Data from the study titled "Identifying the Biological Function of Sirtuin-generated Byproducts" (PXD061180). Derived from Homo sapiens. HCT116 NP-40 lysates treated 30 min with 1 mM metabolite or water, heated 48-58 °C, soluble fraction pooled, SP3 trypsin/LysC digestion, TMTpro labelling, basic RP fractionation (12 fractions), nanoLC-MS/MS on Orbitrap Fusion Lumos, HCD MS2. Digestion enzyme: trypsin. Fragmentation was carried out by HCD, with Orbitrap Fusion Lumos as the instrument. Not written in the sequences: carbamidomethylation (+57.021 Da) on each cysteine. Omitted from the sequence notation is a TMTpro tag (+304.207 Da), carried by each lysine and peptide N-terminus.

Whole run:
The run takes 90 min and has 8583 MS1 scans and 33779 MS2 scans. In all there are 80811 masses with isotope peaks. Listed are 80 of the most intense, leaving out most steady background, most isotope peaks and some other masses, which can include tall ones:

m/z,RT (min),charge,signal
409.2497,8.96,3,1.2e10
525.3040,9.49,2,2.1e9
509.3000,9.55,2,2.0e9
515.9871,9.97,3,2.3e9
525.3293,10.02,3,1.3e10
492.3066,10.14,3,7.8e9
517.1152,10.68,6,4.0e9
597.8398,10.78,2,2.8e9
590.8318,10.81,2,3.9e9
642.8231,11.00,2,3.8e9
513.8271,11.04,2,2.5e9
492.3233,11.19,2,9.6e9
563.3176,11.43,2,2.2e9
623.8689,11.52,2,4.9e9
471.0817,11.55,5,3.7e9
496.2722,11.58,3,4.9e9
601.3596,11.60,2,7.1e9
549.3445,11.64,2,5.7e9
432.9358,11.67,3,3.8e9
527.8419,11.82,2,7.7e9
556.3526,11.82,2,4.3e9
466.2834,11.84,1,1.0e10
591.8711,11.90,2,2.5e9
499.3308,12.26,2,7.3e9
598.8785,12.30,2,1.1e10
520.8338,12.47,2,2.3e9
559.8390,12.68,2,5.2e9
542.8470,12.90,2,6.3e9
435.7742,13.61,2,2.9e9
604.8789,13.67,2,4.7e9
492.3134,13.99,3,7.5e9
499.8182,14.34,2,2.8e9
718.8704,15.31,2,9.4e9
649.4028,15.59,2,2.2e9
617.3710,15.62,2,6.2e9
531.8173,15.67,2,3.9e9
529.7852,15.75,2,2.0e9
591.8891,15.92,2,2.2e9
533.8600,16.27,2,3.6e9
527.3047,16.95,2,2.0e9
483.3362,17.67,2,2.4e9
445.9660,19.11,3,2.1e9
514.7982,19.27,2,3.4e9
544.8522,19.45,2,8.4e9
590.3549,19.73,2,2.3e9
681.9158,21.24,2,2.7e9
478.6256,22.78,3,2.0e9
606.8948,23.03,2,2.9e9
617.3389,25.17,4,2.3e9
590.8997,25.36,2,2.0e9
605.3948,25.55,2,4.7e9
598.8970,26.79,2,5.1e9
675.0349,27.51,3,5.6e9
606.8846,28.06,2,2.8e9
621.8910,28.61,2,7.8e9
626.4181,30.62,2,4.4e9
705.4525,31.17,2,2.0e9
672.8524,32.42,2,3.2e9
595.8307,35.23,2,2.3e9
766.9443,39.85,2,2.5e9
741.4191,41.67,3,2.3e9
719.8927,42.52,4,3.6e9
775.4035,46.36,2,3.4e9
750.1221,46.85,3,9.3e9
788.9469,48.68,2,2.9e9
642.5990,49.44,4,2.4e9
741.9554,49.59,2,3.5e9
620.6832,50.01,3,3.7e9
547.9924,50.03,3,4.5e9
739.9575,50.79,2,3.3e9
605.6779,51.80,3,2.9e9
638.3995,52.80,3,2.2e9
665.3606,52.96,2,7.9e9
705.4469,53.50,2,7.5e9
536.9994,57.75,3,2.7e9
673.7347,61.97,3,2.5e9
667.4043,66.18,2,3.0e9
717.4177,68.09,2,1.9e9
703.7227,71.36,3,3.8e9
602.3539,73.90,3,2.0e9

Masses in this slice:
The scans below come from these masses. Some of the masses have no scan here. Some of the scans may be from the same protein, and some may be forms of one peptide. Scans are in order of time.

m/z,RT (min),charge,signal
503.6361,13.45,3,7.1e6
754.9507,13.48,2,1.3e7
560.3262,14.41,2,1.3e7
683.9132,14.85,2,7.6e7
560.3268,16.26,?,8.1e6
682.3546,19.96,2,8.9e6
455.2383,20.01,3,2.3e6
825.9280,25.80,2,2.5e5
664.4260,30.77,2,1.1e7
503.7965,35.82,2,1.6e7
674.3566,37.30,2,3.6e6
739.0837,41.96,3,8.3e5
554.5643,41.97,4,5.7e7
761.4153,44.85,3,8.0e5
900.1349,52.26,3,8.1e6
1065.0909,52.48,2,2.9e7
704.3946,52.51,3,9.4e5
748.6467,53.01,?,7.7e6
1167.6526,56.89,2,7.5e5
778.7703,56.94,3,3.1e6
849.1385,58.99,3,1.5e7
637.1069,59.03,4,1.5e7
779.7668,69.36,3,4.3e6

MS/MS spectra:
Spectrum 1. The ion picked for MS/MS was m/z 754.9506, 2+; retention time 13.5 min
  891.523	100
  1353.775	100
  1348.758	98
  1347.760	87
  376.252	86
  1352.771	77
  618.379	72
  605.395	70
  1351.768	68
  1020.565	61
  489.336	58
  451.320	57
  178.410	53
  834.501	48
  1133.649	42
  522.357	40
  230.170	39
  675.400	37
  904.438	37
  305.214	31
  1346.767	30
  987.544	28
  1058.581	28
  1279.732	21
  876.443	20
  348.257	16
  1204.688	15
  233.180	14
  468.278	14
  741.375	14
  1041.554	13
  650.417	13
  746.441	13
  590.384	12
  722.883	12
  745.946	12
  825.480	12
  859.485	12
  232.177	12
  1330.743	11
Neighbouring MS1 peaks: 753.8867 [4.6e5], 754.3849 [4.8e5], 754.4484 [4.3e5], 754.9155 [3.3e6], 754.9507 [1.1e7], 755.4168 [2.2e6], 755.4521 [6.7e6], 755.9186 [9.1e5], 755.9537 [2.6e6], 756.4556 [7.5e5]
Assignments:
  451.320 y1 +K
  522.357 y2 +A
  650.417 y3 +Q
  834.501 y5 +PS
  891.523 y6 +G
  1020.565 y7 +E
  1133.649 y8 +I
  376.252 b1 +A
  489.336 b2 +I
  618.379 b3 +E
  675.400 b4 +G
  859.485 b6 +PS
  987.544 b7 +Q
  1058.581 b8 +A
  1041.554 b8-NH3
  348.257 a1
  590.384 a3
  745.946 precursor-H2O 2+
  746.441 precursor-NH3 2+
  305.214 intact tag
Peptide call: AIEGPSQAK - 99%
From: Filamin-B (FLNB, O75369)

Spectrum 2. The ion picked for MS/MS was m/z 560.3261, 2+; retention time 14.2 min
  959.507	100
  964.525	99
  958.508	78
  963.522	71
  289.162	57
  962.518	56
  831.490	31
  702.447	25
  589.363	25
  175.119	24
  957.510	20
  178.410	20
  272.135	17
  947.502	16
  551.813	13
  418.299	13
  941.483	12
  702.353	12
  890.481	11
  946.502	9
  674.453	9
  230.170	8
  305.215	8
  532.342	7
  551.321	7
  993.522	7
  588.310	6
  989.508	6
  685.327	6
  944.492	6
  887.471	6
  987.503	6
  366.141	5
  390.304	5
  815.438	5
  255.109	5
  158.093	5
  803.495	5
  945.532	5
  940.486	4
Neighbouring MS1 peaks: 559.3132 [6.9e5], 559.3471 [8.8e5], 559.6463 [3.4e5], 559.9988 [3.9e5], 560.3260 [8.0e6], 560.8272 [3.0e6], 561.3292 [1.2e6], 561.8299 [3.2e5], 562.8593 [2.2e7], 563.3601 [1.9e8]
Assignments:
  175.119 y1 +R
  289.162 y2 +N
  588.310 y5 +GLE
  702.353 y6 +N
  418.299 b1 +L
  532.342 b2 +N
  589.363 b3 +G
  702.447 b4 +L
  831.490 b5 +E
  945.532 b6 +N
  158.093 y1-NH3
  272.135 y2-NH3
  685.327 y6-NH3
  390.304 a1
  674.453 a4
  803.495 a5
  551.321 precursor-H2O 2+
  551.813 precursor-NH3 2+
  305.215 intact tag
Peptide call: LNGLENR - 99%
From: Filamin-B (FLNB, O75369)

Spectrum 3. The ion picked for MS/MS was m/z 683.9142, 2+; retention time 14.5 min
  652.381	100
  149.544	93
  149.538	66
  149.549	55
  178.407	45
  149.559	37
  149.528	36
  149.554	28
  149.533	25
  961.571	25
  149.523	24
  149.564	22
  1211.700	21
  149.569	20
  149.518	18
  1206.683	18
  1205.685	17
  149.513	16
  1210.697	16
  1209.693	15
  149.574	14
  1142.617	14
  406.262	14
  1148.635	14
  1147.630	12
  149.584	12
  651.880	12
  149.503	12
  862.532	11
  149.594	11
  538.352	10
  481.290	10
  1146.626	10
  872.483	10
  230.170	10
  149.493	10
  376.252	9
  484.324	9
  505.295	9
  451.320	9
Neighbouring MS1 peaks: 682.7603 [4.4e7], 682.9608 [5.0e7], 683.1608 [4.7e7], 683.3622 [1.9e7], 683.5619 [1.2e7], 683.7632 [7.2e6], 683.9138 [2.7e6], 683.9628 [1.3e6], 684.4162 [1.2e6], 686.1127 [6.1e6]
Assignments:
  451.320 y1 +K
  538.352 y2 +S
  862.532 y6
  376.252 b1 +A
  505.295 b2 +E
Peptide call: AEGPGLSK - 90%
From: Filamin-B (FLNB, O75369)

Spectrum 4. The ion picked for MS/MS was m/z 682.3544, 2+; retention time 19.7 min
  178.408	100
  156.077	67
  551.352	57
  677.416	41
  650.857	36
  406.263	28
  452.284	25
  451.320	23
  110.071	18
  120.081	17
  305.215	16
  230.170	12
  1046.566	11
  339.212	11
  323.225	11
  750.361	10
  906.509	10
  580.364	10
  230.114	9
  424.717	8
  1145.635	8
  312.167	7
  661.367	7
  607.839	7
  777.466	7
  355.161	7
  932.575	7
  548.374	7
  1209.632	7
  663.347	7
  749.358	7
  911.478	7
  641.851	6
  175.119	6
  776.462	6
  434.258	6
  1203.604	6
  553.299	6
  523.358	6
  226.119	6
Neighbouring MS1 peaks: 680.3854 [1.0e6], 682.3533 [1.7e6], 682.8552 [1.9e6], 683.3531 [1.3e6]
Assignments:
  156.077 y1 +H
  312.167 y3 +GV
  452.284 b1 +F
  551.352 b2 +V
  776.462 b4 +PQ
  749.358 y7-CH4SO
  523.358 a2
  355.161 internal-PQE
  110.071 imm H
  120.081 imm F
  305.215 intact tag
Peptide call: FVPQEM(ox)GVH - 99%
From: Filamin-B (FLNB, O75369)

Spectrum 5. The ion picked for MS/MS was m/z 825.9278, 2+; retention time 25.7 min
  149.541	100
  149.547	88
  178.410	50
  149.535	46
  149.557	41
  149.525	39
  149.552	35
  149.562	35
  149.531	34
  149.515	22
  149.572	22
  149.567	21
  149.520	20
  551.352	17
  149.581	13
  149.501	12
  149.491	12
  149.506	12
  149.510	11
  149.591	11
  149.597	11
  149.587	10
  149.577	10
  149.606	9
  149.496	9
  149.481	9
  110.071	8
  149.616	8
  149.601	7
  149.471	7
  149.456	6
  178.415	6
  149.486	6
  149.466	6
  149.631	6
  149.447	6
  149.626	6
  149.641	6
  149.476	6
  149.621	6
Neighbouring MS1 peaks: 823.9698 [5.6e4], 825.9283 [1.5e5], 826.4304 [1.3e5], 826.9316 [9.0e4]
Assignments: nothing assigned
Peptide call: unknown

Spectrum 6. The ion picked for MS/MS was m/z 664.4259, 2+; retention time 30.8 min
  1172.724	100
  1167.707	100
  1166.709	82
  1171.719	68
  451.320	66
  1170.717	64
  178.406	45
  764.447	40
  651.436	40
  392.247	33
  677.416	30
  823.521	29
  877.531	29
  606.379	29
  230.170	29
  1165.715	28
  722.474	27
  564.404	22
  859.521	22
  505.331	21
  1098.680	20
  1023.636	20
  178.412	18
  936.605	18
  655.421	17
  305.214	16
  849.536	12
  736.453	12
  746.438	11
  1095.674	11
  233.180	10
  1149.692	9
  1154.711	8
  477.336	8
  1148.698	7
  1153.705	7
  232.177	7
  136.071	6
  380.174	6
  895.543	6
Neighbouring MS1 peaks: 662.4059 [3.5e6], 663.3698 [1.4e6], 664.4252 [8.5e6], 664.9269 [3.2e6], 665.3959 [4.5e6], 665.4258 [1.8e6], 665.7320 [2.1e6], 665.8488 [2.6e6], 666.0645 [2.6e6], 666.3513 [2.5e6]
Assignments:
  451.320 y1 +K
  564.404 y2 +I
  651.436 y3 +S
  722.474 y4 +A
  823.521 y5 +T
  936.605 y6 +L
  392.247 b1 +S
  505.331 b2 +L
  606.379 b3 +T
  677.416 b4 +A
  764.447 b5 +S
  877.531 b6 +I
  746.438 b5-H2O
  859.521 b6-H2O
  477.336 a2
  736.453 a5
  849.536 a6
  655.421 precursor-H2O 2+
  305.214 intact tag
Peptide call: SLTASIK - 98%
From: Filamin-B (FLNB, O75369) (or a close relative)

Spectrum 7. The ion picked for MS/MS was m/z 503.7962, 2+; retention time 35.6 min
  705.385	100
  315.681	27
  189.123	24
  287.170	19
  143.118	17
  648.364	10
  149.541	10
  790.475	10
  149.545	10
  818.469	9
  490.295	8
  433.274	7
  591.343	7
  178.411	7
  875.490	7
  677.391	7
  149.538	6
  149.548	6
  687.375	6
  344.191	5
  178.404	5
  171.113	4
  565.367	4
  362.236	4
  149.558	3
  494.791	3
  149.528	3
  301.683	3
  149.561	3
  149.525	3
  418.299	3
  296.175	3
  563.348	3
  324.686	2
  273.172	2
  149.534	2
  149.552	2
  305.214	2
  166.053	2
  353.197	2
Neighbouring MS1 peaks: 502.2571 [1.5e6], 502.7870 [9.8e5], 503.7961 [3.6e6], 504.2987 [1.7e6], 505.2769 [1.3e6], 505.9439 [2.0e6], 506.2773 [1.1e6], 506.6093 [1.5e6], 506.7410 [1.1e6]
Assignments:
  189.123 y2 +GL
  362.236 b1 +G
  433.274 b2 +A
  490.295 b3 +G
  591.343 b4 +T
  648.364 b5 +G
  705.385 b6 +G
  818.469 b7 +L
  875.490 b8 +G
  171.113 y2-H2O
  687.375 b6-H2O
  563.348 a4
  677.391 a6
  790.475 a7
  494.791 precursor-H2O 2+
  305.214 intact tag
Peptide call: GAGTGGLGL - 99%
From: Filamin-B (FLNB, O75369) (or a close relative)

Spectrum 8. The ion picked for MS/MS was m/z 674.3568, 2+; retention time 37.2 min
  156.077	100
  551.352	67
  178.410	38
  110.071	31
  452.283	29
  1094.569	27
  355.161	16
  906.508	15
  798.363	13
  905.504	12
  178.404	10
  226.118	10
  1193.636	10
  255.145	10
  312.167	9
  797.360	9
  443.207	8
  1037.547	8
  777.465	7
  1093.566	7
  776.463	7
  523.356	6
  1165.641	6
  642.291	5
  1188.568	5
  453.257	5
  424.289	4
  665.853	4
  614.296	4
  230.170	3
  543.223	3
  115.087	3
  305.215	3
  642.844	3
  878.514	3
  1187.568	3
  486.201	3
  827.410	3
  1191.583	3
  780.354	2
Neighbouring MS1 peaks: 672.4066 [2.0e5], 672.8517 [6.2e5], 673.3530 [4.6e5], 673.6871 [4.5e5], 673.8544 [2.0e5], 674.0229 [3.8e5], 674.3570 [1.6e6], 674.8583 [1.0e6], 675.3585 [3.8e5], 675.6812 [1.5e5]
Relative to scan 4, the neutral mass is about 16.00 Da lighter. The peaks in common include scan 4's b1, b2, b4, y1 and y3.
Assignments:
  156.077 y1 +H
  255.145 y2 +V
  312.167 y3 +G
  443.207 y4 +M
  797.360 y7 +PQE
  452.283 b1 +F
  551.352 b2 +V
  776.463 b4 +PQ
  905.504 b5 +E
  1093.566 b7 +MG
  424.289 a1
  523.356 a2
  226.118 internal-PQ
  355.161 internal-PQE
  486.201 internal-PQEM
  543.223 internal-PQEMG
  642.291 internal-PQEMGV
  110.071 imm H
  305.215 intact tag
Peptide call: FVPQEMGVH - 99%
From: Filamin-B (FLNB, O75369)

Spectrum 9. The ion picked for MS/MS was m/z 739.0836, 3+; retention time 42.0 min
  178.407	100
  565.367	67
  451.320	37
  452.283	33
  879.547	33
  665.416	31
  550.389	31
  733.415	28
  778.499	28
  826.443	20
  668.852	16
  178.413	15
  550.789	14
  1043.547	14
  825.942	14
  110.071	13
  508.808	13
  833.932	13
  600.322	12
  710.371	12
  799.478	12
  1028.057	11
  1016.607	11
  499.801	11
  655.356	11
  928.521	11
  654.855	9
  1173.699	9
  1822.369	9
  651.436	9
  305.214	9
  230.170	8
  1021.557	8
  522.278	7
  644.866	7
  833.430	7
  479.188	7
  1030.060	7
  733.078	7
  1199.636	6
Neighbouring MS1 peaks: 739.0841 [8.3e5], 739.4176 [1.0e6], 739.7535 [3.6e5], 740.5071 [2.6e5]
Assignments:
  451.320 y1 +K
  550.389 y2 +V
  665.416 y3 +D
  778.499 y4 +I
  879.547 y5 +T
  1016.607 y6 +H
  508.808 y6 2+
  825.942 y12 2+
  452.283 b1 +F
  565.367 b2 +I
  799.478 b4 +PH
  928.521 b5 +E
  1043.547 b6 +N(deam)
  522.278 b6 2+
  550.789 b7 2+ +G
  1199.636 b8 +V
  600.322 b8 2+
  668.852 b9 2+ +H
  833.430 b12 2+ +TID
  499.801 y6-H2O 2+
  710.371 b10-H2O 2+
  733.078 precursor-H2O 3+
  733.415 precursor-NH3 3+
  479.188 internal-PHEN(deam)
  110.071 imm H
  305.214 intact tag
  826.443 y12 2+ M+1
  833.932 b12 2+ M+1
Peptide call: FIPHEN(deam)GVHTIDVK - 99%
From: Filamin-B (FLNB, O75369)

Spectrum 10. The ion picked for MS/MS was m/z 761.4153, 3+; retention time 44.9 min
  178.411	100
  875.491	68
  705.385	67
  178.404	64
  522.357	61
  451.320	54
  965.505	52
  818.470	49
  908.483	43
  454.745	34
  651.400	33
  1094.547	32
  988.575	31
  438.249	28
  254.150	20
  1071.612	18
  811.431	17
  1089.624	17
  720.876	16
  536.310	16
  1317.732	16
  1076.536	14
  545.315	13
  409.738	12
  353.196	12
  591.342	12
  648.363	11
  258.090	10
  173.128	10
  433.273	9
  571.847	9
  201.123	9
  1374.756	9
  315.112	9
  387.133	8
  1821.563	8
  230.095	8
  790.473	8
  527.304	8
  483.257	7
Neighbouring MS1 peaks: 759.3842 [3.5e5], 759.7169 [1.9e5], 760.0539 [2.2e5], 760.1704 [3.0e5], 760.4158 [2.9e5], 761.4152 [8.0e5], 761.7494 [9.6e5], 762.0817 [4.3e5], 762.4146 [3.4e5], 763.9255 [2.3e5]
Relative to scan 7, the neutral mass is about 1275.65 Da heavier. The peaks in common include scan 7's b2, b4, b5, b6, b7 and b8.
Assignments:
  451.320 y1 +K
  522.357 y2 +A
  651.400 y3 +E
  811.431 y4 +C
  908.483 y5 +P
  454.745 y5 2+
  965.505 y6 +G
  483.257 y6 2+
  1094.547 y7 +E
  433.273 b2 +GA
  591.342 b4 +GT
  648.363 b5 +G
  705.385 b6 +G
  818.470 b7 +L
  875.491 b8 +G
  988.575 b9 +L
  1089.624 b10 +T
  1317.732 b12 +VE
  1374.756 b13 +G
  1076.536 y7-H2O
  1071.612 b10-H2O
  790.473 a7
  173.128 internal-TV-CO
  201.123 internal-TV
  230.095 internal-PC-CO
  258.090 internal-PC
  315.112 internal-GPC
  387.133 internal-PCE
Peptide call: GAGTGGLGLTVEGPCEAK - 99%
From: Filamin-B (FLNB, O75369) (or a close relative)

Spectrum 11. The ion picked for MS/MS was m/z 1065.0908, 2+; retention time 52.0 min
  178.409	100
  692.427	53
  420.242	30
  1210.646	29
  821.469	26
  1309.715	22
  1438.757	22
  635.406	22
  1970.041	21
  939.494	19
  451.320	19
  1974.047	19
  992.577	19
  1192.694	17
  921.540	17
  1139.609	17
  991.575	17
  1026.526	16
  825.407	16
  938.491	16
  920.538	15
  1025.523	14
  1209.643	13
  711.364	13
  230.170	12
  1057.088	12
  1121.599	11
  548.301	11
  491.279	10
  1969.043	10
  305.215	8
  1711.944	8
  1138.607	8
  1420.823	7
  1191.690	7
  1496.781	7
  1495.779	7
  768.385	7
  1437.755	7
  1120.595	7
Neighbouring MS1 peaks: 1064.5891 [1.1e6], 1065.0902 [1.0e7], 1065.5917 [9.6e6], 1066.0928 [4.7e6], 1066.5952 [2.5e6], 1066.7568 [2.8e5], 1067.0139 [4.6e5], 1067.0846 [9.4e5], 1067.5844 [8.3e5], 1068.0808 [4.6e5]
Assignments:
  451.320 y1 +K
  635.406 y3 +PS
  692.427 y4 +G
  821.469 y5 +E
  920.538 y6 +V
  991.575 y7 +A
  1191.690 y9 +SL
  420.242 b1 +D
  491.279 b2 +A
  548.301 b3 +G
  711.364 b4 +Y
  768.385 b5 +G
  825.407 b6 +G
  938.491 b7 +I
  1025.523 b8 +S
  1138.607 b9 +L
  1209.643 b10 +A
  1437.755 b12 +VE
  1120.595 b9-H2O
  305.215 intact tag
  992.577 y7 M+1
  1026.526 b8 M+1
Peptide call: DAGYGGISLAVEGPSK - 99%
From: Filamin-B (FLNB, O75369)

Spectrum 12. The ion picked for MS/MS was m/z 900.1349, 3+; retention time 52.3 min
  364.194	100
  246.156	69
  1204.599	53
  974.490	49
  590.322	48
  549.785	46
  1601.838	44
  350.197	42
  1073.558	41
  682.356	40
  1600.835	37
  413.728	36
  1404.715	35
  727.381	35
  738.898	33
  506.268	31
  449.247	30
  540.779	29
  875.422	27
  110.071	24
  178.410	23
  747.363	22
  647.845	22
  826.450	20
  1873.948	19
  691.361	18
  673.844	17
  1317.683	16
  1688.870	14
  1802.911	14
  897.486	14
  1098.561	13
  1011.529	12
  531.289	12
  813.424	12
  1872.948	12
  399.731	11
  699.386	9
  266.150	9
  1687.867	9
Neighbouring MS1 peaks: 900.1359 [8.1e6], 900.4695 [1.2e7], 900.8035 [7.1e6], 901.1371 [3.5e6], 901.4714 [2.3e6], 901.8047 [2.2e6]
Assignments:
  246.156 y2 +AR
  531.289 y5 +IGD
  266.150 y5 2+
  747.363 y7 +SE
  875.422 y8 +Q
  974.490 y9 +V
  1073.558 y10 +V
  1204.599 y11 +M
  1317.683 y12 +I
  1404.715 y13 +S
  1600.835 y15 +PV
  1687.867 y16 +S
  1872.948 y18 +AN
  590.322 b3 +NGN
  727.381 b4 +H
  364.194 b4 2+
  826.450 b5 +V
  413.728 b5 2+
  897.486 b6 +A
  449.247 b6 2+
  1011.529 b7 +N
  506.268 b7 2+
  1098.561 b8 +S
  549.785 b8 2+
  647.845 b10 2+ +PV
  691.361 b11 2+ +S
  813.424 b13 2+ +IM
  540.779 b8-H2O 2+
  682.356 b11-H2O 2+
  738.898 b12-H2O 2+
  699.386 a4
  110.071 imm H
  1601.838 y15 M+1
  1688.870 y16 M+1
  1873.948 y18 M+1
Peptide call: NGNHVANSPVSIMVVQSEIGDAR - 99%
From: Filamin-B (FLNB, O75369)

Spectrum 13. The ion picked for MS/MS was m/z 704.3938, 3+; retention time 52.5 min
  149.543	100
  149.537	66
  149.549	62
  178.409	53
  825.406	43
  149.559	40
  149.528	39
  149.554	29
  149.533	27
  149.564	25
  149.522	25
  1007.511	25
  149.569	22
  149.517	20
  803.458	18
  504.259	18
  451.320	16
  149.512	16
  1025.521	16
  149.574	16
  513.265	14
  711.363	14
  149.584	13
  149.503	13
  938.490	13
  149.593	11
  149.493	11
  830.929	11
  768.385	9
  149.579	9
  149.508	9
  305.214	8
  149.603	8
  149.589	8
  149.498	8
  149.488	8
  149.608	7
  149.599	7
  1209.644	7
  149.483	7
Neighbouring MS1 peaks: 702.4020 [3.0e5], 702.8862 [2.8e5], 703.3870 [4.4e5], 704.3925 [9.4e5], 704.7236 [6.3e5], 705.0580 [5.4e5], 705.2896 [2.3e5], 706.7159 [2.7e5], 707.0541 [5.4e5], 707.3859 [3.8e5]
Compared with scan 11, the neutral mass is about 18.01 Da lighter. Recurring here: scan 11's b4, b5, b6, b7, b8, b10 and y1. Moved by the same mass: scan 11's y5 to 803.458.
Assignments:
  451.320 y1 +K
  803.458 y5
  711.363 b4
  768.385 b5 +G
  825.406 b6 +G
  938.490 b7 +I
  1025.521 b8 +S
  1209.644 b10 +LA
  1007.511 b8-H2O
  305.214 intact tag
Peptide call: DAGYGGISLAVE(-h2o)GPSK - 55%; DAGYGGISLAVEGPS(-h2o)K - 35%
From: Filamin-B (FLNB, O75369)

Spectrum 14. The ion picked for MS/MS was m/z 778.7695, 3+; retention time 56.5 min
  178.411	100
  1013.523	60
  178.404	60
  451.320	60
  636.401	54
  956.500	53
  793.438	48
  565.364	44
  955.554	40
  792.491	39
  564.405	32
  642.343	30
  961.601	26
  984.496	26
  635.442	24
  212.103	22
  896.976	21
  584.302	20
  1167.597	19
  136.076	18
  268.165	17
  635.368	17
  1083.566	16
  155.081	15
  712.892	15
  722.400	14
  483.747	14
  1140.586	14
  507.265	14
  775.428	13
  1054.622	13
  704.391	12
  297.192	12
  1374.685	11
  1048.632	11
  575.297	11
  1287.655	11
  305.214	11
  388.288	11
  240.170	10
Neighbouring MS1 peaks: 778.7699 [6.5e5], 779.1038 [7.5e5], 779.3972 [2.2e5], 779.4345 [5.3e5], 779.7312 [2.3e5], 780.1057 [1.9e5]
Assignments:
  451.320 y1 +K
  565.364 y2 +N
  636.401 y3 +A
  792.491 y5 +GV
  955.554 y6 +Y
  1054.622 y7 +V
  635.368 b4
  722.400 b5 +S
  793.438 b6 +A
  956.500 b7 +Y
  1013.523 b8 +G
  1167.597 b10 +PG
  704.391 b5-H2O
  775.428 b6-H2O
  155.081 internal-GP
  212.103 internal-GPG
  268.165 internal-PGL
  136.076 imm Y
  305.214 intact tag
Peptide call: SGSVSAYGPGLVYGVANK - 99%
From: Filamin-B (FLNB, O75369)

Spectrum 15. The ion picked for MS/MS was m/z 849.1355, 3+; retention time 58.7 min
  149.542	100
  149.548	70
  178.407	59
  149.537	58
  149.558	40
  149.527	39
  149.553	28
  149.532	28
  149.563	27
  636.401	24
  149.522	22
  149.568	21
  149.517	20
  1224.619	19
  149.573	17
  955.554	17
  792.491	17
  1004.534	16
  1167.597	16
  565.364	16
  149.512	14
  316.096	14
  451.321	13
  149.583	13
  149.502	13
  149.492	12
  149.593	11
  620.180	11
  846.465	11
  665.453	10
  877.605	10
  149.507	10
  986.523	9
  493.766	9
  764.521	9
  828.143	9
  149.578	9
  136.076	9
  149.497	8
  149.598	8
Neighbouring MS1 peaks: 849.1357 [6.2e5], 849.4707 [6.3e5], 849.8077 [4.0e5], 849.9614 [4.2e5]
Relative to scan 14, the neutral mass is about 211.10 Da heavier. Recurring here: that scan's y1, y2, y3, y5 and y6. Moved by the same mass: scan 14's b4 to 846.465 (b6 here), b6 to 1004.534 (b8 here), b7 to 1167.597 (b9 here), b8 to 1224.619 (b10 here).
Assignments:
  451.321 y1 +K
  565.364 y2 +N
  636.401 y3 +A
  792.491 y5 +GV
  955.554 y6 +Y
  846.465 b6
  1004.534 b8 +SA
  1167.597 b9 +Y
  1224.619 b10 +G
  986.523 b8-H2O
  136.076 imm Y
Peptide call: PNSGSVSAYGPGLVYGVANK - 90%
From: Filamin-B (FLNB, O75369)

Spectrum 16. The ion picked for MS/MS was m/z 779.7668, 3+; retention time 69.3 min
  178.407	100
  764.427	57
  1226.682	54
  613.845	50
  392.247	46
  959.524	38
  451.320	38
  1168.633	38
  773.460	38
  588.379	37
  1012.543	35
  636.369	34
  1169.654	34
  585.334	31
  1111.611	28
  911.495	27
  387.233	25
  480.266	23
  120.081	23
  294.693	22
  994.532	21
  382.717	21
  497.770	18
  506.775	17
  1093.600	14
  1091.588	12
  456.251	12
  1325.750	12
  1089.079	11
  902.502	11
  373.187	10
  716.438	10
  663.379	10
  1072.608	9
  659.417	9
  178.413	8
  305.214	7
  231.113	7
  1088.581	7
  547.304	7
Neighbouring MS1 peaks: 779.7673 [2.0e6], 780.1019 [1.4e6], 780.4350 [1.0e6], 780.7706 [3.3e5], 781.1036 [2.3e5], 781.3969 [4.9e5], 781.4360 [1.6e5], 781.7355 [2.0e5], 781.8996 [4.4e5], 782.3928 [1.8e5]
Assignments:
  451.320 y1 +K
  588.379 y2 +H
  294.693 y2 2+
  659.417 y3 +A
  716.438 y4 +G
  773.460 y5 +G
  387.233 y5 2+
  902.502 y6 +E
  959.524 y7 +G
  480.266 y7 2+
  1072.608 y8 +L
  1169.654 y9 +P
  585.334 y9 2+
  1226.682 y10 +G
  613.845 y10 2+
  1325.750 y11 +V
  663.379 y11 2+
  392.247 b1 +S
  636.369 b3 +PF
  764.427 b4 +Q
  911.495 b5 +F
  1012.543 b6 +T
  1111.611 b7 +V
  1168.633 b8 +G
  994.532 b6-H2O
  1093.600 b7-H2O
  373.187 internal-PFQ
  120.081 imm F
  305.214 intact tag
Peptide call: SPFQFTVGPLGEGGAHK - 99%
From: Filamin-B (FLNB, O75369) (or a close relative)

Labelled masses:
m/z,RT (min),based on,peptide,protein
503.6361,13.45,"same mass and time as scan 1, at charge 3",AIEGPSQAK,FLNB
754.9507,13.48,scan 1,AIEGPSQAK,FLNB
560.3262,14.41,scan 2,LNGLENR,FLNB
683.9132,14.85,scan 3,AEGPGLSK,FLNB
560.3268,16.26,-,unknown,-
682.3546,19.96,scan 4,FVPQEM(ox)GVH,FLNB
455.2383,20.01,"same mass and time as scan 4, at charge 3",FVPQEM(ox)GVH,FLNB
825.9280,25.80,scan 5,unknown,-
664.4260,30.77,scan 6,SLTASIK,FLNB (or a close relative)
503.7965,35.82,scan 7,GAGTGGLGL,FLNB (or a close relative)
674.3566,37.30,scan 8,FVPQEMGVH,FLNB
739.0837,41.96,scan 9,FIPHEN(deam)GVHTIDVK,FLNB
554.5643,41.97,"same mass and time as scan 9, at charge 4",FIPHEN(deam)GVHTIDVK,FLNB
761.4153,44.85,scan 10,GAGTGGLGLTVEGPCEAK,FLNB (or a close relative)
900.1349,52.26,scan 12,NGNHVANSPVSIMVVQSEIGDAR,FLNB
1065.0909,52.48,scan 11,DAGYGGISLAVEGPSK,FLNB
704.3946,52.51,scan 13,DAGYGGISLAVE(-h2o)GPSK (site uncertain),FLNB
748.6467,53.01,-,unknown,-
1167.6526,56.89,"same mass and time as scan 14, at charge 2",SGSVSAYGPGLVYGVANK,FLNB
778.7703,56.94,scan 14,SGSVSAYGPGLVYGVANK,FLNB
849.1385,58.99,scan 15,PNSGSVSAYGPGLVYGVANK,FLNB
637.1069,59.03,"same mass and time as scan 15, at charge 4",PNSGSVSAYGPGLVYGVANK,FLNB
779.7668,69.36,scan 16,SPFQFTVGPLGEGGAHK,FLNB (or a close relative)

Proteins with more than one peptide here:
- Scans 1, 2, 3, 4, 6, 7, 8, 9, 10, 11, 12, 13, 14, 15 and 16: 13 peptides of Filamin-B (FLNB, O75369). These scans cover residues 585-593, 850-857, 949-955, 1067-1084, 1819-1838, 1937-1943, 1981-2003, 2029-2044, 2157-2165, 2179-2195 and 2347-2360 of its 2602 residues. 4 of the peptides could also come from a close relative.